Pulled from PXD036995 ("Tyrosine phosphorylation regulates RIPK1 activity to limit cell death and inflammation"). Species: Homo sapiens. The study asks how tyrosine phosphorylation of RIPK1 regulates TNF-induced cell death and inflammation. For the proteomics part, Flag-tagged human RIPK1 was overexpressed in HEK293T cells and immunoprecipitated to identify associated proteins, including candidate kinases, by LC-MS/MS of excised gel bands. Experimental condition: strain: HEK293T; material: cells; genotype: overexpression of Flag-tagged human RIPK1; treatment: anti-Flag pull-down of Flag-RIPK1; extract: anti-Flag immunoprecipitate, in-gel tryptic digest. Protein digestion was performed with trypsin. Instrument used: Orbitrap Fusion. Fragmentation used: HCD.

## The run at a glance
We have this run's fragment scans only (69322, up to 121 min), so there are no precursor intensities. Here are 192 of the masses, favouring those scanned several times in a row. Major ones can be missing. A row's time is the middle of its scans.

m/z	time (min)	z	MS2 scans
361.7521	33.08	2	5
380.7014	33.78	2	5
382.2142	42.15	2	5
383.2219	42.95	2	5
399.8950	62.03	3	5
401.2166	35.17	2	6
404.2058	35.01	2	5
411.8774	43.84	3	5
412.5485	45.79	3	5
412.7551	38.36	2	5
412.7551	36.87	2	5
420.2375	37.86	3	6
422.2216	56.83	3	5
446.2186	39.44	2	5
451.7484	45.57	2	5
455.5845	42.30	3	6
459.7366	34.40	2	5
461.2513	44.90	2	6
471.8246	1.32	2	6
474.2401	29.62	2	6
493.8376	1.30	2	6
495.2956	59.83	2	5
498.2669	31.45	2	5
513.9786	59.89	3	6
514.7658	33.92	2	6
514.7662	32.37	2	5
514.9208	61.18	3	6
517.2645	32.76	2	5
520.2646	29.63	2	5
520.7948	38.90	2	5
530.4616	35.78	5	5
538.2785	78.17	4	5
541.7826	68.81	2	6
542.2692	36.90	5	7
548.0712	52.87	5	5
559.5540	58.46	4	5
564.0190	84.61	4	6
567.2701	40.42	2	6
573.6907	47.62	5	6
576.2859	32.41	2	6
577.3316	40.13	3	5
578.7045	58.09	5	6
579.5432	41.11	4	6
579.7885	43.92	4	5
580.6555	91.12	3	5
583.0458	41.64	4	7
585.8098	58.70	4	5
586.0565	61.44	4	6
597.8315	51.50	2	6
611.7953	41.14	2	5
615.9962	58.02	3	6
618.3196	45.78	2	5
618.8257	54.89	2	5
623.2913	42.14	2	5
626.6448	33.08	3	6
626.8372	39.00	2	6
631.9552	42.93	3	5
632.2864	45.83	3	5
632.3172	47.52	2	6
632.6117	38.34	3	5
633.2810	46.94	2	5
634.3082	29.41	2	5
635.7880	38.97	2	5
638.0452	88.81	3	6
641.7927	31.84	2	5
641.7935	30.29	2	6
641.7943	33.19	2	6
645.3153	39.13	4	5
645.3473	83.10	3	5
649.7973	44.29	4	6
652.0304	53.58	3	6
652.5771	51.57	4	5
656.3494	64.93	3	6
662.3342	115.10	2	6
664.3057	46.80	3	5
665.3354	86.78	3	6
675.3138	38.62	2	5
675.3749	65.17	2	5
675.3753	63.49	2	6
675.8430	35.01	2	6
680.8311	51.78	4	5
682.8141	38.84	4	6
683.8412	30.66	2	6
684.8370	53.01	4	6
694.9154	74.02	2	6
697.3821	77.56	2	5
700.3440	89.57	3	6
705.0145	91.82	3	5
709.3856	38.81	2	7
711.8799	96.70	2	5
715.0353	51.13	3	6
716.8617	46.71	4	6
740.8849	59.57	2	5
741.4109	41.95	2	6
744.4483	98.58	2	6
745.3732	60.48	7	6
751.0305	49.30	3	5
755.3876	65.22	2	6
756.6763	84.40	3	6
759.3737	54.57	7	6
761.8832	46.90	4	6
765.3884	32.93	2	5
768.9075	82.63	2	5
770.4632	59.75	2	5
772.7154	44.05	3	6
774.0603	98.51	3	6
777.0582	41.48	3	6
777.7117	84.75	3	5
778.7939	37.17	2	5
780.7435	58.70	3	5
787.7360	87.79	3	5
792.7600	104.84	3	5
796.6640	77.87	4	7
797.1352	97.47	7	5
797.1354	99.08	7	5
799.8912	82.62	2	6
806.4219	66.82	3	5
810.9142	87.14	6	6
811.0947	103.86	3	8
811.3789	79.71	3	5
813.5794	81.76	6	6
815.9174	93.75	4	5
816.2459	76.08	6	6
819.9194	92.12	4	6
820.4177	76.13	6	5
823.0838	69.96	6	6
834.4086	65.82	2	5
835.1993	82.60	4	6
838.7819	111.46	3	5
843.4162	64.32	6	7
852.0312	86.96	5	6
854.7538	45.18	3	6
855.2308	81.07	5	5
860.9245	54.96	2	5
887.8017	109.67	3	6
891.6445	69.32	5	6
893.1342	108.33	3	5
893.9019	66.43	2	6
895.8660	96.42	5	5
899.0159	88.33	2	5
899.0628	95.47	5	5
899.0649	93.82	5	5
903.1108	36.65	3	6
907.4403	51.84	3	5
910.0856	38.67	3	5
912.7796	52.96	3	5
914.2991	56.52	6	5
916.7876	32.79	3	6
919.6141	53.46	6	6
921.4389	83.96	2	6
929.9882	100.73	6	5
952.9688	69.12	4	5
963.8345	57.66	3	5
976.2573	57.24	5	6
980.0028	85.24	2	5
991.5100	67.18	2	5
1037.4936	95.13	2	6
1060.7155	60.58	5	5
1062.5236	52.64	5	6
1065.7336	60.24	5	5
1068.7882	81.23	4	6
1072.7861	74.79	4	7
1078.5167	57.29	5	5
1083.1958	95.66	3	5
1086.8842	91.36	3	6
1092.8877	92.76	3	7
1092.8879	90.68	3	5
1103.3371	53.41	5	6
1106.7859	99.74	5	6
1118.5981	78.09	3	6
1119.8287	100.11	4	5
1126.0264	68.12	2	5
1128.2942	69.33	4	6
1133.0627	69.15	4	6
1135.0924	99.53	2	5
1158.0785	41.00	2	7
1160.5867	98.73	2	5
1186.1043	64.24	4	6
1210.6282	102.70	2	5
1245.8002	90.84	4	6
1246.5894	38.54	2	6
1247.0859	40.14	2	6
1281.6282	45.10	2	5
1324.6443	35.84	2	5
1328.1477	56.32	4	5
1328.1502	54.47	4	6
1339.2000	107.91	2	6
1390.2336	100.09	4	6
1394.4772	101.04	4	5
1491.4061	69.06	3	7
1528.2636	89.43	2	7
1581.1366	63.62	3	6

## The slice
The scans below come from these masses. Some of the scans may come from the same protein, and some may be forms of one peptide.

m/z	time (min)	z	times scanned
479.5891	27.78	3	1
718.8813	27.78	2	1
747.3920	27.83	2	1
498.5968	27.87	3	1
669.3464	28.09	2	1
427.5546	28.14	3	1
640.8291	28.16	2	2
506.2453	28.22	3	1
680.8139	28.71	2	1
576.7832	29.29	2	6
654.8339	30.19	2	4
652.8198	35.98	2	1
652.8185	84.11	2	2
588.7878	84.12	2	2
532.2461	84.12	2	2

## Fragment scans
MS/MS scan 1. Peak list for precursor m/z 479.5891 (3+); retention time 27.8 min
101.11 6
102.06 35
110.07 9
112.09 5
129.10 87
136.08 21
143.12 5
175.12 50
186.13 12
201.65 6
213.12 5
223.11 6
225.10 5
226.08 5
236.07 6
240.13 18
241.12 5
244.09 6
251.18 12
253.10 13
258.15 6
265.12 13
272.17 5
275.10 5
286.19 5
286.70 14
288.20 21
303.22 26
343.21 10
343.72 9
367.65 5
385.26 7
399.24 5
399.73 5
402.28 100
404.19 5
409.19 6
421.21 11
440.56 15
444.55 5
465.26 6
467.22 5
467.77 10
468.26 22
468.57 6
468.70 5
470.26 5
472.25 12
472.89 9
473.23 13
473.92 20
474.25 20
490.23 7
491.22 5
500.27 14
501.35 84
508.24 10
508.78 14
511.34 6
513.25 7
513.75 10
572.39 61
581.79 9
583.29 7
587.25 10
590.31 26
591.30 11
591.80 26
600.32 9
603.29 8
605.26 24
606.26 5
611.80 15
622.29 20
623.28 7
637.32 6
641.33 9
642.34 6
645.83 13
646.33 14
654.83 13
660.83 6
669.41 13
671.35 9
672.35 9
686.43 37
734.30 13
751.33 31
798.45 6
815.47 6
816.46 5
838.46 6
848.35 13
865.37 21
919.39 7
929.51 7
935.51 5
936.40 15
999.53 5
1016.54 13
Ion assignments:
| m/z | ion |
|---|---|
| 175.12 | y_1 |
| 303.22 | y_2 |
| 402.28 | y_3 |
| 201.65 | y_3++ |
| 501.35 | y_4 |
| 251.18 | y_4++ |
| 572.39 | y_5 |
| 286.70 | y_5++ |
| 686.43 | y_6 |
| 343.72 | y_6++ |
| 815.47 | y_7 |
| 929.51 | y_8 |
| 465.26 | y_8++ |
| 1016.54 | y_9 |
| 508.78 | y_9++ |
| 590.31 | y_10++ |
| 654.83 | y_11++ |
| 258.15 | b_2 |
| 421.21 | b_3 |
| 508.24 | b_4 |
| 622.29 | b_5 |
| 751.33 | b_6 |
| 865.37 | b_7 |
| 936.40 | b_8 |
| 468.70 | b_8++ |
| 286.19 | y_2-NH3 |
| 385.26 | y_3-NH3 |
| 669.41 | y_6-NH3 |
| 798.45 | y_7-NH3 |
| 399.24 | y_7-H2O++ |
| 399.73 | y_7-NH3++ |
| 999.53 | y_9-NH3 |
| 500.27 | y_9-NH3++ |
| 581.79 | y_10-NH3++ |
| 645.83 | y_11-H2O++ |
| 646.33 | y_11-NH3++ |
| 240.13 | b_2-H2O |
| 241.12 | b_2-NH3 |
| 404.19 | b_3-NH3 |
| 490.23 | b_4-H2O |
| 491.22 | b_4-NH3 |
| 605.26 | b_5-NH3 |
| 734.30 | b_6-NH3 |
| 367.65 | b_6-NH3++ |
| 848.35 | b_7-NH3 |
| 919.39 | b_8-NH3 |
| 101.11 | a_1 |
| 473.92 | p-NH3+++ |
| 226.08 | internal NE-H2O |
| 244.09 | internal NE |
| 102.06 | E immonium |
| 112.09 | R-NH3 immonium |
| 136.08 | Y immonium |
| 474.25 | p-NH3+++ isotope |
Sequence: KEYSNENAVVKR [confident]
Protein: Receptor-interacting serine/threonine-protein kinase 1 (RIPK1, Q13546)
Probable co-eluting peptide: DHRPPC[Carbamidomethyl]AQEAPR/3 at m/z 478.56, with b_2 253.10, y_2 272.17, y_3 343.21, b_3 409.19, y_4 472.25, y_6 671.35

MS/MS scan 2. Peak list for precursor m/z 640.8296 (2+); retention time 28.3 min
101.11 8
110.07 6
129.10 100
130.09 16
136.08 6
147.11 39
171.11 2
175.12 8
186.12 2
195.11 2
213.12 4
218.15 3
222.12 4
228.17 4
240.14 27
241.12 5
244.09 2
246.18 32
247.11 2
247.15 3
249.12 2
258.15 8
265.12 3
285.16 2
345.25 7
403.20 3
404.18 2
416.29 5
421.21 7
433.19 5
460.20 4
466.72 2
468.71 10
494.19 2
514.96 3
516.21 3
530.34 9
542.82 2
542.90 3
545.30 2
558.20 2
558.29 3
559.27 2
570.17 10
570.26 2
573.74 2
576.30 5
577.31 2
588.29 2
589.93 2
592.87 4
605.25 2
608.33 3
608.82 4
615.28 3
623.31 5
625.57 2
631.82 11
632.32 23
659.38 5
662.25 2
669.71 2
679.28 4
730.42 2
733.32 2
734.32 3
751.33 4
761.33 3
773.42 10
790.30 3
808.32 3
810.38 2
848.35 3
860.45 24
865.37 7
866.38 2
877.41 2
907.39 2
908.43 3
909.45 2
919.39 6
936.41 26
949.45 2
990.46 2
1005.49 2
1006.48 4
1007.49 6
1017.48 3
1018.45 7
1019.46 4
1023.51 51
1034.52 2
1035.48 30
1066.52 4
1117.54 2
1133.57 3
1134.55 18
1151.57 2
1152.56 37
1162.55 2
Relative to scan 1, the neutral mass is about 156.10 Da lighter. The peaks in common include that scan's b_2, b_3, b_6, b_7, b_8 and b_8++. Shifted by that mass: that scan's y_2 to 147.11 (y_1 here), y_3 to 246.18 (y_2 here), y_4 to 345.25 (y_3 here), y_5 to 416.29 (y_4 here), y_6 to 530.34 (y_5 here).
Ion assignments:
| m/z | ion |
|---|---|
| 147.11 | y_1 |
| 246.18 | y_2 |
| 345.25 | y_3 |
| 416.29 | y_4 |
| 530.34 | y_5 |
| 659.38 | y_6 |
| 773.42 | y_7 |
| 860.45 | y_8 |
| 1023.51 | y_9 |
| 1152.56 | y_10 |
| 258.15 | b_2 |
| 421.21 | b_3 |
| 751.33 | b_6 |
| 865.37 | b_7 |
| 433.19 | b_7++ |
| 936.41 | b_8 |
| 468.71 | b_8++ |
| 1035.48 | b_9 |
| 1134.55 | b_10 |
| 129.10 | y_1-H2O |
| 130.09 | y_1-NH3 |
| 228.17 | y_2-H2O |
| 1005.49 | y_9-H2O |
| 1006.48 | y_9-NH3 |
| 240.14 | b_2-H2O |
| 241.12 | b_2-NH3 |
| 403.20 | b_3-H2O |
| 404.18 | b_3-NH3 |
| 733.32 | b_6-H2O |
| 848.35 | b_7-NH3 |
| 919.39 | b_8-NH3 |
| 460.20 | b_8-NH3++ |
| 1018.45 | b_9-NH3 |
| 101.11 | a_1 |
| 1007.49 | a_9 |
| 631.82 | p-H2O++ |
| 632.32 | p-NH3++ |
| 171.11 | internal AV |
| 244.09 | internal NE |
| 285.16 | internal NAV |
| 136.08 | Y immonium |
Sequence: KEYSNENAVVK [confident]
Protein: Receptor-interacting serine/threonine-protein kinase 1 (RIPK1, Q13546)

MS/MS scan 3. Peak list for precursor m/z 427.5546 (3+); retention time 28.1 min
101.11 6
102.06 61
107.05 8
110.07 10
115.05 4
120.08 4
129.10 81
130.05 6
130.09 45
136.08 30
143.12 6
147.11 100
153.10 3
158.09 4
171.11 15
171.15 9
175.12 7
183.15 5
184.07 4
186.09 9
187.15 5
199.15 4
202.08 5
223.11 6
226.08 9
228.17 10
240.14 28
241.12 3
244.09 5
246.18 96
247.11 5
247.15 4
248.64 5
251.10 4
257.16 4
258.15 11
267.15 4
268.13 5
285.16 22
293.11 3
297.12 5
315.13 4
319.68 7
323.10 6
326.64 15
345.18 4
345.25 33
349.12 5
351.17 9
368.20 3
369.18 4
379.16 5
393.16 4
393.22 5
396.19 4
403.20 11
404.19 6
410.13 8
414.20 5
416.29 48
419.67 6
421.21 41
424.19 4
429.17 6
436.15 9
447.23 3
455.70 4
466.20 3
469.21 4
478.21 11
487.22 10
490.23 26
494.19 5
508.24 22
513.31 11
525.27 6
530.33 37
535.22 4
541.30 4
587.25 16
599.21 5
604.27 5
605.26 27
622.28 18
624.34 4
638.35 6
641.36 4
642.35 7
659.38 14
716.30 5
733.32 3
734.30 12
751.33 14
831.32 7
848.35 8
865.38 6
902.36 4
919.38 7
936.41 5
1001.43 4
The same neutral mass as scan 2, at another charge and at about the same time. Recurring here: scan 2's b_7, b_8, y_1, y_2, y_3, y_4, y_5 and y_6.
Ion assignments:
| m/z | ion |
|---|---|
| 147.11 | y_1 |
| 246.18 | y_2 |
| 345.25 | y_3 |
| 416.29 | y_4 |
| 530.33 | y_5 |
| 659.38 | y_6 |
| 258.15 | b_2 |
| 421.21 | b_3 |
| 508.24 | b_4 |
| 622.28 | b_5 |
| 751.33 | b_6 |
| 865.38 | b_7 |
| 936.41 | b_8 |
| 129.10 | y_1-H2O |
| 130.09 | y_1-NH3 |
| 228.17 | y_2-H2O |
| 513.31 | y_5-NH3 |
| 641.36 | y_6-H2O |
| 642.35 | y_6-NH3 |
| 240.14 | b_2-H2O |
| 241.12 | b_2-NH3 |
| 403.20 | b_3-H2O |
| 404.19 | b_3-NH3 |
| 490.23 | b_4-H2O |
| 604.27 | b_5-H2O |
| 605.26 | b_5-NH3 |
| 733.32 | b_6-H2O |
| 734.30 | b_6-NH3 |
| 848.35 | b_7-NH3 |
| 424.19 | b_7-H2O++ |
| 919.38 | b_8-NH3 |
| 101.11 | a_1 |
| 393.22 | a_3 |
| 143.12 | internal AV-CO |
| 158.09 | internal NA-CO |
| 171.11 | internal AV |
| 171.15 | internal VV-CO |
| 184.07 | internal SN-H2O |
| 186.09 | internal NA |
| 199.15 | internal VV |
| 202.08 | internal SN |
| 223.11 | internal YS-CO |
| 226.08 | internal NE-H2O |
| 244.09 | internal NE |
| 251.10 | internal YS |
| 285.16 | internal NAV |
| 293.11 | internal EY |
| 297.12 | internal ENA-H2O |
| 315.13 | internal ENA |
| 414.20 | internal ENAV |
| 429.17 | internal NENA |
| 494.19 | internal EYSN |
| 102.06 | E immonium |
| 136.08 | Y immonium |
Sequence: KEYSNENAVVK [confident]
Protein: Receptor-interacting serine/threonine-protein kinase 1 (RIPK1, Q13546)

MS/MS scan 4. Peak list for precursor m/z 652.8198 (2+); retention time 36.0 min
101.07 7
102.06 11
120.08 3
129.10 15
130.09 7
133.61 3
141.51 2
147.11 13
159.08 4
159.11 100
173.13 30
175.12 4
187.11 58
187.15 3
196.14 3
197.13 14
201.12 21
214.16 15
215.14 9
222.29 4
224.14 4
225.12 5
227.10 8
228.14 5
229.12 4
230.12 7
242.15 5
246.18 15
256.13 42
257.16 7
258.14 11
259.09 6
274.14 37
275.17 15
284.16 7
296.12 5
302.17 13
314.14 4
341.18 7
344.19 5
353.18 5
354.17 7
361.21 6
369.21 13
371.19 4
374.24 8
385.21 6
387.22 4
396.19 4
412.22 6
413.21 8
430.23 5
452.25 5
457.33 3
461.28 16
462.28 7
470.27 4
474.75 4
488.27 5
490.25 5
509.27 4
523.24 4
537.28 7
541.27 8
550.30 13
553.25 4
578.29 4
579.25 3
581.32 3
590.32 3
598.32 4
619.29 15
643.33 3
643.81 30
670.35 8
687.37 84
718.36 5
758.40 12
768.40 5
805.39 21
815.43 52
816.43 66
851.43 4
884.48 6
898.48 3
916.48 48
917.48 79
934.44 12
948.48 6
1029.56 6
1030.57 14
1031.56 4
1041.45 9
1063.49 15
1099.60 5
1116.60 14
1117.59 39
Ion assignments:
| m/z | ion |
|---|---|
| 147.11 | y_1 |
| 246.18 | y_2 |
| 361.21 | y_3 |
| 490.25 | y_4 |
| 619.29 | y_5 |
| 718.36 | y_6 |
| 805.39 | y_7 |
| 934.44 | y_8 |
| 1063.49 | y_9 |
| 242.15 | b_2 |
| 371.19 | b_3 |
| 129.10 | y_1-H2O |
| 130.09 | y_1-NH3 |
| 523.24 | y_9-H2O++ |
| 224.14 | b_2-H2O |
| 225.12 | b_2-NH3 |
| 353.18 | b_3-H2O |
| 354.17 | b_3-NH3 |
| 1041.45 | b_9-H2O |
| 101.07 | a_1 |
| 214.16 | a_2 |
| 643.81 | p-H2O++ |
| 102.06 | E immonium |
Sequence: QLEESVEEDVK [confident]
Protein: Receptor-interacting serine/threonine-protein kinase 1 (RIPK1, Q13546)

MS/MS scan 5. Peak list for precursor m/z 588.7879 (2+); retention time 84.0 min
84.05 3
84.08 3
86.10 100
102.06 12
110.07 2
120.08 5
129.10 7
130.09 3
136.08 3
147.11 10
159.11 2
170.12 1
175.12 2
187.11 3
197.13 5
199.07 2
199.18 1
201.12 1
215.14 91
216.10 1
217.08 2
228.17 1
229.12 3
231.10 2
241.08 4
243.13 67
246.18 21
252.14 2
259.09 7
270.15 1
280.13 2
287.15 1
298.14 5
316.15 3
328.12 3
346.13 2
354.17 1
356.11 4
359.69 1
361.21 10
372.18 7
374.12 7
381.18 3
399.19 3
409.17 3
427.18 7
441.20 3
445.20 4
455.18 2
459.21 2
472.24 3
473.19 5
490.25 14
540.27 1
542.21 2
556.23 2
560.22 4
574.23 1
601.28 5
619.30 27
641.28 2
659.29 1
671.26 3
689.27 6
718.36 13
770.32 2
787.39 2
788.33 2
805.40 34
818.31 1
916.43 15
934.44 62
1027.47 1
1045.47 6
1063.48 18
Against scan 4, this peptide measures about 128.06 Da lighter. Recurring here: that scan's y_2, y_3, y_4, y_5, y_6, y_7, y_8 and y_9. Moved by the same mass: scan 4's b_3 to 243.13 (b_2 here).
Ion assignments:
| m/z | ion |
|---|---|
| 147.11 | y_1 |
| 246.18 | y_2 |
| 361.21 | y_3 |
| 490.25 | y_4 |
| 619.30 | y_5 |
| 718.36 | y_6 |
| 359.69 | y_6++ |
| 805.40 | y_7 |
| 934.44 | y_8 |
| 1063.48 | y_9 |
| 243.13 | b_2 |
| 372.18 | b_3 |
| 459.21 | b_4 |
| 129.10 | y_1-H2O |
| 130.09 | y_1-NH3 |
| 228.17 | y_2-H2O |
| 472.24 | y_4-H2O |
| 601.28 | y_5-H2O |
| 787.39 | y_7-H2O |
| 916.43 | y_8-H2O |
| 1045.47 | y_9-H2O |
| 354.17 | b_3-H2O |
| 441.20 | b_4-H2O |
| 540.27 | b_5-H2O |
| 215.14 | a_2 |
| 159.11 | internal SV-CO |
| 187.11 | internal SV |
| 199.07 | internal ES-H2O |
| 201.12 | internal VE-CO |
| 217.08 | internal ES |
| 229.12 | internal VE |
| 231.10 | internal EE-CO |
| 241.08 | internal EE-H2O |
| 259.09 | internal EE |
| 298.14 | internal ESV-H2O |
| 316.15 | internal ESV |
| 328.12 | internal EES-H2O |
| 346.13 | internal EES |
| 356.11 | internal EED-H2O |
| 374.12 | internal EED |
| 445.20 | internal EESV |
| 473.19 | internal VEED |
| 84.05 | E-H2O immonium |
| 84.08 | K-NH3 immonium |
| 86.10 | L/I immonium |
| 102.06 | E immonium |
Sequence: LEESVEEDVK [confident]
Protein: Receptor-interacting serine/threonine-protein kinase 1 (RIPK1, Q13546)

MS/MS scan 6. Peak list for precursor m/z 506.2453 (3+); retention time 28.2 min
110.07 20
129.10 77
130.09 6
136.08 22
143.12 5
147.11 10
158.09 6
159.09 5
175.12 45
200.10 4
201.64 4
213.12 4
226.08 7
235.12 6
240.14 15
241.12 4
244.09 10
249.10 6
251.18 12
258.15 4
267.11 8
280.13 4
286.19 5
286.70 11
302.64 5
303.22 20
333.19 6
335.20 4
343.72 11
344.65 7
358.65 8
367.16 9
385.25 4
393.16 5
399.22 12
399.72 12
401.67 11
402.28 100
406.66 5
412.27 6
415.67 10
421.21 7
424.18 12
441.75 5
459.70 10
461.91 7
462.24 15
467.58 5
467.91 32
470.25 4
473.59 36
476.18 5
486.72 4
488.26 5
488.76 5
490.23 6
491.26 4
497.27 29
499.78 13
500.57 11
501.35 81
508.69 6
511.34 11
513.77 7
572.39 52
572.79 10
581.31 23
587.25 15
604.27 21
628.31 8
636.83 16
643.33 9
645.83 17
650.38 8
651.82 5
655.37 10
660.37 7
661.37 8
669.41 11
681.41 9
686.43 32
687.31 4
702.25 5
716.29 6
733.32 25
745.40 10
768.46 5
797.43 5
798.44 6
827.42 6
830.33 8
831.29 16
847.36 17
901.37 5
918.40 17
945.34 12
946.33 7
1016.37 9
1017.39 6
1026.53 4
Compared with scan 1, this peptide measures about 79.97 Da heavier. Recurring here: that scan's y_3, y_3++, y_4, y_4++, y_5, y_5++, y_6 and y_6++. Shifted by that mass, divided by the ion's charge: that scan's b_5 to 702.25, b_6 to 831.29, b_7 to 945.34, b_8 to 1016.37, b_8++ to 508.69.
Ion assignments:
| m/z | ion |
|---|---|
| 175.12 | y_1 |
| 303.22 | y_2 |
| 402.28 | y_3 |
| 201.64 | y_3++ |
| 501.35 | y_4 |
| 251.18 | y_4++ |
| 572.39 | y_5 |
| 286.70 | y_5++ |
| 686.43 | y_6 |
| 343.72 | y_6++ |
| 258.15 | b_2 |
| 421.21 | b_3 |
| 702.25 | b_5 |
| 831.29 | b_6 |
| 945.34 | b_7 |
| 1016.37 | b_8 |
| 508.69 | b_8++ |
| 158.09 | y_1-NH3 |
| 286.19 | y_2-NH3 |
| 385.25 | y_3-NH3 |
| 669.41 | y_6-NH3 |
| 335.20 | y_6-NH3++ |
| 499.78 | y_9-H3PO4++ |
| 581.31 | y_10-H3PO4++ |
| 645.83 | y_11-H3PO4++ |
| 240.14 | b_2-H2O |
| 241.12 | b_2-NH3 |
| 490.23 | b_4-H3PO4 |
| 604.27 | b_5-H3PO4 |
| 302.64 | b_5-H3PO4++ |
| 733.32 | b_6-H3PO4 |
| 367.16 | b_6-H3PO4++ |
| 847.36 | b_7-H3PO4 |
| 424.18 | b_7-H3PO4++ |
| 918.40 | b_8-H3PO4 |
| 459.70 | b_8-H3PO4++ |
| 473.59 | p-H3PO4+++ |
| 500.57 | p-NH3+++ |
| 226.08 | internal NE-H2O |
| 244.09 | internal NE |
| 136.08 | Y immonium |
Sequence: KEYS[Phospho]NENAVVKR [confident]
Protein: Receptor-interacting serine/threonine-protein kinase 1 (RIPK1, Q13546)

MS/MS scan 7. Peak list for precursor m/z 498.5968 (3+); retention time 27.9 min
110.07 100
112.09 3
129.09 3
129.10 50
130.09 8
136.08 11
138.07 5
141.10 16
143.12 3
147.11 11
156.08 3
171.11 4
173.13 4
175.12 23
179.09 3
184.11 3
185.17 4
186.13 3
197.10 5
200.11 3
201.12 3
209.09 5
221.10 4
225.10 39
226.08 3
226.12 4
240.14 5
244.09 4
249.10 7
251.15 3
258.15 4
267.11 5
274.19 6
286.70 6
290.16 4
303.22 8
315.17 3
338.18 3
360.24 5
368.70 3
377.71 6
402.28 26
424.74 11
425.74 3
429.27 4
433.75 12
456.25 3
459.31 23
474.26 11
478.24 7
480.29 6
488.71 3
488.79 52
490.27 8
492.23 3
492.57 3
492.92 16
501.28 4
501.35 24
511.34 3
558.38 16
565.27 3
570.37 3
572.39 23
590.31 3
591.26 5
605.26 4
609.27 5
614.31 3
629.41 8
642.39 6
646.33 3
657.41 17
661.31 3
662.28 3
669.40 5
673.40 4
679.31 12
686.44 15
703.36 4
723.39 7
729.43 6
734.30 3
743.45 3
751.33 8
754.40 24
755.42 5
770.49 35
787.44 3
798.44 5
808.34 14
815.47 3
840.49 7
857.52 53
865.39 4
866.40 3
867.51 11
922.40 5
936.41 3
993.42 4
Ion assignments:
| m/z | ion |
|---|---|
| 175.12 | y_1 |
| 303.22 | y_2 |
| 402.28 | y_3 |
| 501.35 | y_4 |
| 572.39 | y_5 |
| 286.70 | y_5++ |
| 686.44 | y_6 |
| 815.47 | y_7 |
| 590.31 | y_10++ |
| 315.17 | b_2 |
| 478.24 | b_3 |
| 565.27 | b_4 |
| 679.31 | b_5 |
| 808.34 | b_6 |
| 922.40 | b_7 |
| 993.42 | b_8 |
| 669.40 | y_6-NH3 |
| 798.44 | y_7-NH3 |
| 456.25 | y_8-H2O++ |
| 662.28 | b_5-NH3 |
| 492.92 | p-NH3+++ |
| 112.09 | R-NH3 immonium |
| 136.08 | Y immonium |
Sequence: KE[Carbamidomethyl]YSNENAVVKR [possible] / K[Carbamidomethyl]EYSNENAVVKR [unlikely]
Protein: Receptor-interacting serine/threonine-protein kinase 1 (RIPK1, Q13546), if the peptide is right

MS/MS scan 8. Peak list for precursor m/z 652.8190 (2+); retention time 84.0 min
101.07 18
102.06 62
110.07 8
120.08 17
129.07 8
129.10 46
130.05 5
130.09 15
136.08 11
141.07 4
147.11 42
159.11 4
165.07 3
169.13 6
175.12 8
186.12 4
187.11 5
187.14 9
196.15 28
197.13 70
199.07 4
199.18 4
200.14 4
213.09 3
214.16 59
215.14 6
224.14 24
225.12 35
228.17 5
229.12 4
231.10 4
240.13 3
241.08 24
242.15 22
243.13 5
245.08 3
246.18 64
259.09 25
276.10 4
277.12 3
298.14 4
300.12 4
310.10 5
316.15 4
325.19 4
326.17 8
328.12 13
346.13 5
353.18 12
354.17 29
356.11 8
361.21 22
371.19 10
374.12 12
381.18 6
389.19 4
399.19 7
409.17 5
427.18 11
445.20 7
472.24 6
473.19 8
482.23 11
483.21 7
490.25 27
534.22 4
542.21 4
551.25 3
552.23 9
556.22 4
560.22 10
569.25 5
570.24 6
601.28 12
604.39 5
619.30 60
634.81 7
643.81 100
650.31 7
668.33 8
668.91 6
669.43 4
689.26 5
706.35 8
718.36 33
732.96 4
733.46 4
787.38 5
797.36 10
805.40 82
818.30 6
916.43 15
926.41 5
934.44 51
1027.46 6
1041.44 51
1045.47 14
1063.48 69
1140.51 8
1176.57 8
Same precursor as scan 4, but 48 min later. Shared peaks include scan 4's y_2, y_3, y_4, y_5, y_6, y_7, y_8 and y_9.
Ion assignments:
| m/z | ion |
|---|---|
| 147.11 | y_1 |
| 246.18 | y_2 |
| 361.21 | y_3 |
| 490.25 | y_4 |
| 619.30 | y_5 |
| 718.36 | y_6 |
| 805.40 | y_7 |
| 934.44 | y_8 |
| 1063.48 | y_9 |
| 1176.57 | y_10 |
| 242.15 | b_2 |
| 371.19 | b_3 |
| 129.10 | y_1-H2O |
| 130.09 | y_1-NH3 |
| 228.17 | y_2-H2O |
| 472.24 | y_4-H2O |
| 601.28 | y_5-H2O |
| 787.38 | y_7-H2O |
| 916.43 | y_8-H2O |
| 1045.47 | y_9-H2O |
| 224.14 | b_2-H2O |
| 225.12 | b_2-NH3 |
| 353.18 | b_3-H2O |
| 354.17 | b_3-NH3 |
| 482.23 | b_4-H2O |
| 483.21 | b_4-NH3 |
| 569.25 | b_5-H2O |
| 570.24 | b_5-NH3 |
| 668.33 | b_6-H2O |
| 926.41 | b_8-H2O |
| 1041.44 | b_9-H2O |
| 1140.51 | b_10-H2O |
| 101.07 | a_1 |
| 214.16 | a_2 |
| 643.81 | p-H2O++ |
| 159.11 | internal SV-CO |
| 187.11 | internal SV |
| 215.14 | internal LE-CO |
| 229.12 | internal VE |
| 231.10 | internal EE-CO |
| 241.08 | internal EE-H2O |
| 243.13 | internal LE |
| 245.08 | internal ED |
| 259.09 | internal EE |
| 298.14 | internal ESV-H2O |
| 316.15 | internal ESV |
| 328.12 | internal EES-H2O |
| 346.13 | internal EES |
| 356.11 | internal EED-H2O |
| 374.12 | internal EED |
| 445.20 | internal EESV |
| 473.19 | internal VEED |
| 102.06 | E immonium |
Sequence: QLEESVEEDVK [confident]
Protein: Receptor-interacting serine/threonine-protein kinase 1 (RIPK1, Q13546)

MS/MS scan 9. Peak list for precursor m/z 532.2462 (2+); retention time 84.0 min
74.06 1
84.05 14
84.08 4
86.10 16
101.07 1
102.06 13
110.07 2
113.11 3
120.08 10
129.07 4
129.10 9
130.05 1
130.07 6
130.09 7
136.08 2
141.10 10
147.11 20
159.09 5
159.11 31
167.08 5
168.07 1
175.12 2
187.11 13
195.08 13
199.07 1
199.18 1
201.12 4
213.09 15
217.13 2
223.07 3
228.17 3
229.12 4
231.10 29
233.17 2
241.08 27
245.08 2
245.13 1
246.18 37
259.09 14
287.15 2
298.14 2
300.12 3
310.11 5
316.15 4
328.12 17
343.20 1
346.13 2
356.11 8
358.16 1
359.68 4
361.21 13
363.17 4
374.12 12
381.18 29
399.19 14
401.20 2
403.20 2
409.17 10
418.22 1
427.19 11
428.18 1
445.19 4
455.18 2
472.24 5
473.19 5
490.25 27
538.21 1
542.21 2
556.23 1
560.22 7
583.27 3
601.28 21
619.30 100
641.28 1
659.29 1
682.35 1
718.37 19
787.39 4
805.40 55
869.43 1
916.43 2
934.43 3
Relative to scan 5, the neutral mass is about 113.08 Da lighter. Shared peaks include that scan's y_2, y_3, y_4, y_5, y_6, y_6++, y_7 and y_8. Moved by the same mass: that scan's b_3 to 259.09 (b_2 here), b_4 to 346.13 (b_3 here).
Ion assignments:
| m/z | ion |
|---|---|
| 147.11 | y_1 |
| 246.18 | y_2 |
| 361.21 | y_3 |
| 490.25 | y_4 |
| 619.30 | y_5 |
| 718.37 | y_6 |
| 359.68 | y_6++ |
| 805.40 | y_7 |
| 403.20 | y_7++ |
| 934.43 | y_8 |
| 259.09 | b_2 |
| 346.13 | b_3 |
| 445.19 | b_4 |
| 129.10 | y_1-H2O |
| 130.09 | y_1-NH3 |
| 228.17 | y_2-H2O |
| 343.20 | y_3-H2O |
| 472.24 | y_4-H2O |
| 601.28 | y_5-H2O |
| 787.39 | y_7-H2O |
| 916.43 | y_8-H2O |
| 241.08 | b_2-H2O |
| 328.12 | b_3-H2O |
| 427.19 | b_4-H2O |
| 556.23 | b_5-H2O |
| 102.06 | a_1 |
| 231.10 | a_2 |
| 159.11 | internal SV-CO |
| 187.11 | internal SV |
| 201.12 | internal VE-CO |
| 229.12 | internal VE |
| 245.08 | internal ED |
| 298.14 | internal ESV-H2O |
| 316.15 | internal ESV |
| 356.11 | internal EED-H2O |
| 358.16 | internal VEE |
| 374.12 | internal EED |
| 473.19 | internal VEED |
| 84.05 | E-H2O immonium |
| 84.08 | K-NH3 immonium |
Sequence: EESVEEDVK [confident]
Protein: Receptor-interacting serine/threonine-protein kinase 1 (RIPK1, Q13546)

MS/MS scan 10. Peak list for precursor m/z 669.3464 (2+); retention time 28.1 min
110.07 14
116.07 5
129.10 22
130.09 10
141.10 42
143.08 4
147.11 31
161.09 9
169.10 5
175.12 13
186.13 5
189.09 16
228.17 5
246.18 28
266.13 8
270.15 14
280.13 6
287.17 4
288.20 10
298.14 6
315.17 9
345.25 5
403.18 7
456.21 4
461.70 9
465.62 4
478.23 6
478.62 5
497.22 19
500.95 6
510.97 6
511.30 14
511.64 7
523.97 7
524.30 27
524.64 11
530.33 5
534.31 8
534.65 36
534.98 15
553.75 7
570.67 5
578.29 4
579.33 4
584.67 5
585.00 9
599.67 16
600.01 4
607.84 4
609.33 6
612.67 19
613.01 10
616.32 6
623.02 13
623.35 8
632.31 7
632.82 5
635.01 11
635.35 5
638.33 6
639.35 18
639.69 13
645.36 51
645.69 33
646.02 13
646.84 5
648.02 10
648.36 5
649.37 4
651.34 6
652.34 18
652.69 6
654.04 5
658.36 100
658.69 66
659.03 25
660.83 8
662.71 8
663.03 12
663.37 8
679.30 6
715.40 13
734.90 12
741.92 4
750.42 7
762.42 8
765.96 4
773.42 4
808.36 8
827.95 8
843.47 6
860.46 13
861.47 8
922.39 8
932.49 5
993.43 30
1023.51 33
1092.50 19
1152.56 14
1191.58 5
Compared with scan 2, this peptide measures about 57.03 Da heavier. The peaks in common include scan 2's y_1, y_2, y_3, y_5, y_7, y_8, y_9 and y_10. Shifted by that mass, divided by the ion's charge: scan 2's b_3 to 478.23, b_6 to 808.36, b_7 to 922.39, b_7++ to 461.70, b_8 to 993.43.
Ion assignments:
| m/z | ion |
|---|---|
| 147.11 | y_1 |
| 246.18 | y_2 |
| 345.25 | y_3 |
| 530.33 | y_5 |
| 773.42 | y_7 |
| 860.46 | y_8 |
| 1023.51 | y_9 |
| 1152.56 | y_10 |
| 315.17 | b_2 |
| 478.23 | b_3 |
| 679.30 | b_5 |
| 808.36 | b_6 |
| 922.39 | b_7 |
| 461.70 | b_7++ |
| 993.43 | b_8 |
| 497.22 | b_8++ |
| 1092.50 | b_9 |
| 1191.58 | b_10 |
| 129.10 | y_1-H2O |
| 130.09 | y_1-NH3 |
| 228.17 | y_2-H2O |
| 298.14 | b_2-NH3 |
| 287.17 | a_2 |
| 660.83 | p-NH3++ |
Sequence: K[Carbamidomethyl]EYSNENAVVK [probable] / [Carbamidomethyl]-KEYSNENAVVK [unlikely]
Protein: Receptor-interacting serine/threonine-protein kinase 1 (RIPK1, Q13546)

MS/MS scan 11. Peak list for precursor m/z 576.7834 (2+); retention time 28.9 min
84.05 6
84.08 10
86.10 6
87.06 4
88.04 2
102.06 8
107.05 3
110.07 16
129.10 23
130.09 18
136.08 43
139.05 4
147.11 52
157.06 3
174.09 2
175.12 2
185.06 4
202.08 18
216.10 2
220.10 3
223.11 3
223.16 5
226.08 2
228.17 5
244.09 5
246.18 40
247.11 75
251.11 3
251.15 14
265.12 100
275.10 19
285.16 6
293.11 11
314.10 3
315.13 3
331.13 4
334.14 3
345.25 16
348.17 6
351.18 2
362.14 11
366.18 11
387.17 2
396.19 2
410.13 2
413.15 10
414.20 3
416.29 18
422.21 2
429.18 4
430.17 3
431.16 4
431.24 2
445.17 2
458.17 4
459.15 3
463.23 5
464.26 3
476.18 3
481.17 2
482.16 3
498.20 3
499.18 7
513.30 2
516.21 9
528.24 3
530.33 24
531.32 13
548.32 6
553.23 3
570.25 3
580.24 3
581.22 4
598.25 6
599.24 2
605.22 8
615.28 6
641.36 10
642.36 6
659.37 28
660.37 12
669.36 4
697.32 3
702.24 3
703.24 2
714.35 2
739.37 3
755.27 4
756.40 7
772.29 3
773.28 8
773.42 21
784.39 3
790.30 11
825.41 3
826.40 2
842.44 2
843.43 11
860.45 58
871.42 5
Relative to scan 3, this peptide measures about 128.09 Da lighter. Recurring here: scan 3's y_1, y_2, y_3, y_4, y_5 and y_6. Shifted by that mass: scan 3's b_3 to 293.11 (b_2 here).
Ion assignments:
| m/z | ion |
|---|---|
| 147.11 | y_1 |
| 246.18 | y_2 |
| 345.25 | y_3 |
| 416.29 | y_4 |
| 530.33 | y_5 |
| 659.37 | y_6 |
| 773.42 | y_7 |
| 860.45 | y_8 |
| 293.11 | b_2 |
| 129.10 | y_1-H2O |
| 130.09 | y_1-NH3 |
| 228.17 | y_2-H2O |
| 513.30 | y_5-NH3 |
| 641.36 | y_6-H2O |
| 756.40 | y_7-NH3 |
| 842.44 | y_8-H2O |
| 843.43 | y_8-NH3 |
| 422.21 | y_8-NH3++ |
| 275.10 | b_2-H2O |
| 362.14 | b_3-H2O |
| 476.18 | b_4-H2O |
| 605.22 | b_5-H2O |
| 790.30 | b_7-H2O |
| 102.06 | a_1 |
| 265.12 | a_2 |
| 174.09 | internal SN-CO |
| 202.08 | internal SN |
| 216.10 | internal NE-CO |
| 226.08 | internal NE-H2O |
| 244.09 | internal NE |
| 285.16 | internal NAV |
| 315.13 | internal ENA |
| 331.13 | internal SNE |
| 414.20 | internal ENAV |
| 429.18 | internal NENA |
| 445.17 | internal SNEN |
| 84.05 | E-H2O immonium |
| 84.08 | K-NH3 immonium |
| 87.06 | N immonium |
| 136.08 | Y immonium |
Sequence: EYSNENAVVK [confident]
Protein: Receptor-interacting serine/threonine-protein kinase 1 (RIPK1, Q13546)

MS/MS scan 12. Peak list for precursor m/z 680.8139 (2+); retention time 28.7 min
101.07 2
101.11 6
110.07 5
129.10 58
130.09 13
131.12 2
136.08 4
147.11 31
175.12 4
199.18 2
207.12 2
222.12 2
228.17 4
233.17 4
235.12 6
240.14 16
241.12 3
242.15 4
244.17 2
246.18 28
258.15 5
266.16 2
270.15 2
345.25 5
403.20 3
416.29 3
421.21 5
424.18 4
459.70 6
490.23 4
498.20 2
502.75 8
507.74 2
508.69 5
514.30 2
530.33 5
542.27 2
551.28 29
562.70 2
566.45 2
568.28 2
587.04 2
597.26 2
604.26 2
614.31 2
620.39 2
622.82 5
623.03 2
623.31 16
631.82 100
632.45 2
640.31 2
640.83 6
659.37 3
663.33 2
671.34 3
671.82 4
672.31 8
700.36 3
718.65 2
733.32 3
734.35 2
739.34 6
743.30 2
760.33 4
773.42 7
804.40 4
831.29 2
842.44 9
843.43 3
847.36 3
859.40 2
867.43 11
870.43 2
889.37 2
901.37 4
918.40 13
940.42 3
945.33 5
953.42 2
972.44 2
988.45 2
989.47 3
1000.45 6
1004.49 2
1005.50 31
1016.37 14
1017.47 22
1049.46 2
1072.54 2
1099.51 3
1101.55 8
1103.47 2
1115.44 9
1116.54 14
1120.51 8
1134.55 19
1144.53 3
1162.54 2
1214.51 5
Relative to scan 10, the neutral mass is about 22.93 Da heavier. The peaks in common include that scan's y_1, y_2, y_3, y_5 and y_7. Shifted by that mass, divided by the ion's charge: scan 10's b_6 to 831.29, b_7 to 945.33, b_8 to 1016.37, b_8++ to 508.69, b_9 to 1115.44.
Ion assignments:
| m/z | ion |
|---|---|
| 147.11 | y_1 |
| 246.18 | y_2 |
| 345.25 | y_3 |
| 416.29 | y_4 |
| 530.33 | y_5 |
| 659.37 | y_6 |
| 773.42 | y_7 |
| 940.42 | y_8 |
| 1103.47 | y_9 |
| 258.15 | b_2 |
| 421.21 | b_3 |
| 831.29 | b_6 |
| 945.33 | b_7 |
| 1016.37 | b_8 |
| 508.69 | b_8++ |
| 1115.44 | b_9 |
| 1214.51 | b_10 |
| 129.10 | y_1-H2O |
| 130.09 | y_1-NH3 |
| 228.17 | y_2-H2O |
| 842.44 | y_8-H3PO4 |
| 1005.50 | y_9-H3PO4 |
| 1134.55 | y_10-H3PO4 |
| 240.14 | b_2-H2O |
| 241.12 | b_2-NH3 |
| 403.20 | b_3-H2O |
| 490.23 | b_4-H3PO4 |
| 604.26 | b_5-H3PO4 |
| 733.32 | b_6-H3PO4 |
| 847.36 | b_7-H3PO4 |
| 424.18 | b_7-H3PO4++ |
| 918.40 | b_8-H3PO4 |
| 459.70 | b_8-H3PO4++ |
| 1017.47 | b_9-H3PO4 |
| 1116.54 | b_10-H3PO4 |
| 101.11 | a_1 |
| 631.82 | p-H3PO4++ |
| 672.31 | p-NH3++ |
| 136.08 | Y immonium |
Sequence: KEYS[Phospho]NENAVVK [confident]
Protein: Receptor-interacting serine/threonine-protein kinase 1 (RIPK1, Q13546)

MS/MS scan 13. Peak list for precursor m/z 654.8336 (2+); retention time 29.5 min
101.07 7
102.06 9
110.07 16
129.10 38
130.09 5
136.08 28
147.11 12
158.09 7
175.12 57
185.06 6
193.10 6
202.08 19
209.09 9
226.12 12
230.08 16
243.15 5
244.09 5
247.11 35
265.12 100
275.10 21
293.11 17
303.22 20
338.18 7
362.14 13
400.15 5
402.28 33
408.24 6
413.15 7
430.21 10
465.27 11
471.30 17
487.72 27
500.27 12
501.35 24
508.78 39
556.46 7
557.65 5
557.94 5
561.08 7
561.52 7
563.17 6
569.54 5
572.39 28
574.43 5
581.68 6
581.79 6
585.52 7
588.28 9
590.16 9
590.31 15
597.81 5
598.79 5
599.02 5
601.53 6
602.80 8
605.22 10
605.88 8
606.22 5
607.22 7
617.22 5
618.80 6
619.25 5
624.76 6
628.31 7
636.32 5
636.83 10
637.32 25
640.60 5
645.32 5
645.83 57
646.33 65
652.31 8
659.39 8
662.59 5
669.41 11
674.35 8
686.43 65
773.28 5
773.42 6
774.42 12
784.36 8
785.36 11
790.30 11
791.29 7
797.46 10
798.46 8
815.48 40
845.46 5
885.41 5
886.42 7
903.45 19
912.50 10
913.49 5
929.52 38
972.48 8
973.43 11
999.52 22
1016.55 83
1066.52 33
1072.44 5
Compared with scan 1, the neutral mass is about 128.09 Da lighter. Recurring here: scan 1's y_5, y_6, y_7, y_8, y_8++, y_9, y_9++ and y_10++. Shifted by that mass: scan 1's b_3 to 293.11 (b_2 here).
Ion assignments:
| m/z | ion |
|---|---|
| 175.12 | y_1 |
| 303.22 | y_2 |
| 402.28 | y_3 |
| 501.35 | y_4 |
| 572.39 | y_5 |
| 686.43 | y_6 |
| 815.48 | y_7 |
| 408.24 | y_7++ |
| 929.52 | y_8 |
| 465.27 | y_8++ |
| 1016.55 | y_9 |
| 508.78 | y_9++ |
| 590.31 | y_10++ |
| 293.11 | b_2 |
| 158.09 | y_1-NH3 |
| 669.41 | y_6-NH3 |
| 797.46 | y_7-H2O |
| 798.46 | y_7-NH3 |
| 912.50 | y_8-NH3 |
| 999.52 | y_9-NH3 |
| 500.27 | y_9-NH3++ |
| 275.10 | b_2-H2O |
| 362.14 | b_3-H2O |
| 605.22 | b_5-H2O |
| 790.30 | b_7-H2O |
| 791.29 | b_7-NH3 |
| 102.06 | a_1 |
| 265.12 | a_2 |
| 645.83 | p-H2O++ |
| 202.08 | internal SN |
| 244.09 | internal NE |
| 136.08 | Y immonium |
| 646.33 | p-H2O++ isotope |
Sequence: EYSNENAVVKR [confident]
Protein: Receptor-interacting serine/threonine-protein kinase 1 (RIPK1, Q13546)

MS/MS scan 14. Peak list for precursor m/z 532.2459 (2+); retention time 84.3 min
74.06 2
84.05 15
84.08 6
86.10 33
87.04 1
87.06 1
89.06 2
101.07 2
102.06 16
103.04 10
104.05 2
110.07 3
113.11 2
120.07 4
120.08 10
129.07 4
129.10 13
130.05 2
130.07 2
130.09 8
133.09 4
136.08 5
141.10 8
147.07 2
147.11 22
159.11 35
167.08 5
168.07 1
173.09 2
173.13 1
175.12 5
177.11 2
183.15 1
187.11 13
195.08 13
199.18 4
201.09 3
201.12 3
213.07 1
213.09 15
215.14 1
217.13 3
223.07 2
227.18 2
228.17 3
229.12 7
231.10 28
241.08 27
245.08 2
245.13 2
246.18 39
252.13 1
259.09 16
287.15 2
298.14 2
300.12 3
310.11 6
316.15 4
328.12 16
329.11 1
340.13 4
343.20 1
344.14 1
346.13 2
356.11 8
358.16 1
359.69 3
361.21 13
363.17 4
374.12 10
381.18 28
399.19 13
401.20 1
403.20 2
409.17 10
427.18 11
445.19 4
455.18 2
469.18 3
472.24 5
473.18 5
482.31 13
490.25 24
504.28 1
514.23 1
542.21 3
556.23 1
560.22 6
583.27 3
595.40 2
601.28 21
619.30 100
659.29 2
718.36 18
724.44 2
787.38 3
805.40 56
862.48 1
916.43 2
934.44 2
Same precursor as scan 9 and at about the same time. Recurring here: scan 9's y_3, y_4, y_5, y_6, y_6++, y_7, y_7++ and y_8.
Ion assignments:
| m/z | ion |
|---|---|
| 147.11 | y_1 |
| 246.18 | y_2 |
| 361.21 | y_3 |
| 490.25 | y_4 |
| 619.30 | y_5 |
| 718.36 | y_6 |
| 359.69 | y_6++ |
| 805.40 | y_7 |
| 403.20 | y_7++ |
| 934.44 | y_8 |
| 259.09 | b_2 |
| 346.13 | b_3 |
| 445.19 | b_4 |
| 129.10 | y_1-H2O |
| 130.09 | y_1-NH3 |
| 228.17 | y_2-H2O |
| 343.20 | y_3-H2O |
| 472.24 | y_4-H2O |
| 601.28 | y_5-H2O |
| 916.43 | y_8-H2O |
| 241.08 | b_2-H2O |
| 328.12 | b_3-H2O |
| 427.18 | b_4-H2O |
| 556.23 | b_5-H2O |
| 102.06 | a_1 |
| 231.10 | a_2 |
| 159.11 | internal SV-CO |
| 187.11 | internal SV |
| 201.12 | internal VE-CO |
| 229.12 | internal VE |
| 245.08 | internal ED |
| 298.14 | internal ESV-H2O |
| 316.15 | internal ESV |
| 344.14 | internal EDV |
| 356.11 | internal EED-H2O |
| 358.16 | internal VEE |
| 374.12 | internal EED |
| 84.05 | E-H2O immonium |
| 84.08 | K-NH3 immonium |
Sequence: EESVEEDVK [confident]
Protein: Receptor-interacting serine/threonine-protein kinase 1 (RIPK1, Q13546)

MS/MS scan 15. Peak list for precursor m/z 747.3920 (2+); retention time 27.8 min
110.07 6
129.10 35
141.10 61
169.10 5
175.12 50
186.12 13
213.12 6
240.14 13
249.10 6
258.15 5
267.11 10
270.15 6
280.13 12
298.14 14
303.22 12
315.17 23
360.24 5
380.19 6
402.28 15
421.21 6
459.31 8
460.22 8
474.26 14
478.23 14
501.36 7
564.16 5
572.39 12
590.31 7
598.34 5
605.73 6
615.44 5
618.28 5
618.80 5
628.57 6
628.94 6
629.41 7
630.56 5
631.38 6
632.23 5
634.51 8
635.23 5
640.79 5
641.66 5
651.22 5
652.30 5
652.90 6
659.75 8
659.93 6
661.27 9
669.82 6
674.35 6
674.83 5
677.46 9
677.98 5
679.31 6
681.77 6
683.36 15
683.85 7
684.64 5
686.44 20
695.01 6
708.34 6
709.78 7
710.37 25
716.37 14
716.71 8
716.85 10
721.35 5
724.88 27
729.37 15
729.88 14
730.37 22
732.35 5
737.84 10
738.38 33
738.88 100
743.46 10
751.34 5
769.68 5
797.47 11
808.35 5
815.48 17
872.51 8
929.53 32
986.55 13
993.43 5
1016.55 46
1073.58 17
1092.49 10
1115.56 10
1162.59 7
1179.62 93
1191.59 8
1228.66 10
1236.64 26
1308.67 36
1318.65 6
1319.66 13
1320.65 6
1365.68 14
Against scan 1, this peptide measures about 57.02 Da heavier. Shared peaks include that scan's y_3, y_4, y_5, y_6, y_7, y_8, y_9 and y_10++. Shifted by that mass: that scan's b_2 to 315.17, b_3 to 478.23, b_5 to 679.31, b_6 to 808.35, b_8 to 993.43.
Ion assignments:
| m/z | ion |
|---|---|
| 175.12 | y_1 |
| 303.22 | y_2 |
| 402.28 | y_3 |
| 501.36 | y_4 |
| 572.39 | y_5 |
| 686.44 | y_6 |
| 815.48 | y_7 |
| 929.53 | y_8 |
| 1016.55 | y_9 |
| 1179.62 | y_10 |
| 590.31 | y_10++ |
| 1308.67 | y_11 |
| 315.17 | b_2 |
| 478.23 | b_3 |
| 679.31 | b_5 |
| 808.35 | b_6 |
| 993.43 | b_8 |
| 1092.49 | b_9 |
| 1191.59 | b_10 |
| 1319.66 | b_11 |
| 797.47 | y_7-H2O |
| 1162.59 | y_10-NH3 |
| 298.14 | b_2-NH3 |
| 460.22 | b_3-H2O |
| 738.38 | p-H2O++ |
| 738.88 | p-NH3++ |
Sequence: K[Carbamidomethyl]EYSNENAVVKR [possible] / [Carbamidomethyl]-KEYSNENAVVKR [unlikely] / KE[Carbamidomethyl]YSNENAVVKR [unlikely]
Protein: Receptor-interacting serine/threonine-protein kinase 1 (RIPK1, Q13546)

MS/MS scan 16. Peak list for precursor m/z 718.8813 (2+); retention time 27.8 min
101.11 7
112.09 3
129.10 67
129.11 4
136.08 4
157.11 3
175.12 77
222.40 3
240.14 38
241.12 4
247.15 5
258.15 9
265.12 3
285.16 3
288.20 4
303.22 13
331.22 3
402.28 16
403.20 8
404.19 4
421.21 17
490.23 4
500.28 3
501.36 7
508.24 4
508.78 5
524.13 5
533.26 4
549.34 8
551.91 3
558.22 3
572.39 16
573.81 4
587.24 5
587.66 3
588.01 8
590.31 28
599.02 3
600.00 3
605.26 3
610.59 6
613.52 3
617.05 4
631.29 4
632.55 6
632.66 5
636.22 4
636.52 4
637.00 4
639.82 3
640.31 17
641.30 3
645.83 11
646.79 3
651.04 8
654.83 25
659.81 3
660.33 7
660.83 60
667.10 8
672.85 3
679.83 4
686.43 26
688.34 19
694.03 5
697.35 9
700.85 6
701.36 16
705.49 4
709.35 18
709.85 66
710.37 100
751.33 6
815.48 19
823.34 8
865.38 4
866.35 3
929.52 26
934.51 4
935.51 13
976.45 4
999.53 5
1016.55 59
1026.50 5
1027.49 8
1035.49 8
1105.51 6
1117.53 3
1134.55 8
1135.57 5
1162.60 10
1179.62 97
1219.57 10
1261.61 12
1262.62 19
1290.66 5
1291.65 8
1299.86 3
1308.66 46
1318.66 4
Same neutral mass as scan 1, at another charge and at about the same time. The peaks in common include scan 1's y_5, y_6, y_7, y_8, y_9, y_9++, y_10++ and y_11++.
Ion assignments:
| m/z | ion |
|---|---|
| 175.12 | y_1 |
| 303.22 | y_2 |
| 402.28 | y_3 |
| 501.36 | y_4 |
| 572.39 | y_5 |
| 686.43 | y_6 |
| 815.48 | y_7 |
| 929.52 | y_8 |
| 1016.55 | y_9 |
| 508.78 | y_9++ |
| 1179.62 | y_10 |
| 590.31 | y_10++ |
| 1308.66 | y_11 |
| 654.83 | y_11++ |
| 258.15 | b_2 |
| 421.21 | b_3 |
| 508.24 | b_4 |
| 751.33 | b_6 |
| 865.38 | b_7 |
| 1035.49 | b_9 |
| 1134.55 | b_10 |
| 157.11 | y_1-H2O |
| 999.53 | y_9-NH3 |
| 1162.60 | y_10-NH3 |
| 1290.66 | y_11-H2O |
| 645.83 | y_11-H2O++ |
| 240.14 | b_2-H2O |
| 241.12 | b_2-NH3 |
| 403.20 | b_3-H2O |
| 404.19 | b_3-NH3 |
| 490.23 | b_4-H2O |
| 605.26 | b_5-NH3 |
| 1117.53 | b_10-NH3 |
| 101.11 | a_1 |
| 710.37 | p-NH3++ |
| 285.16 | internal NAV |
| 112.09 | R-NH3 immonium |
| 129.11 | R immonium |
| 136.08 | Y immonium |
| 1291.65 | y_11-H2O isotope |
Sequence: KEYSNENAVVKR [confident]
Protein: Receptor-interacting serine/threonine-protein kinase 1 (RIPK1, Q13546)

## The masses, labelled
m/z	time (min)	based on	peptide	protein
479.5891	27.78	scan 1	KEYSNENAVVKR	RIPK1
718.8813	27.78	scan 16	KEYSNENAVVKR	RIPK1
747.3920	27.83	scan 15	K[Carbamidomethyl]EYSNENAVVKR (site uncertain)	RIPK1
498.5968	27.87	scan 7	KE[Carbamidomethyl]YSNENAVVKR (only a guess)	RIPK1, if the peptide is right
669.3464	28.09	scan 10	K[Carbamidomethyl]EYSNENAVVK (site uncertain)	RIPK1
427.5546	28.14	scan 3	KEYSNENAVVK	RIPK1
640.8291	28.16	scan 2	KEYSNENAVVK	RIPK1
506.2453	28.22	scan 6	KEYS[Phospho]NENAVVKR	RIPK1
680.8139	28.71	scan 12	KEYS[Phospho]NENAVVK	RIPK1
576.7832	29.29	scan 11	EYSNENAVVK	RIPK1
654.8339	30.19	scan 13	EYSNENAVVKR	RIPK1
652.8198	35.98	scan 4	QLEESVEEDVK	RIPK1
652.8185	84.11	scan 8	QLEESVEEDVK	RIPK1
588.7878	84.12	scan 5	LEESVEEDVK	RIPK1
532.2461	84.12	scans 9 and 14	EESVEEDVK	RIPK1

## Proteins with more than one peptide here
- Scans 1, 2, 3, 4, 5, 6, 8, 9, 10, 11, 12, 13, 14, 15 and 16: 7 peptides of Receptor-interacting serine/threonine-protein kinase 1 (RIPK1, Q13546). These scans cover residues 292-302 and 306-317 of its 671 residues. Scan 7 may belong here too.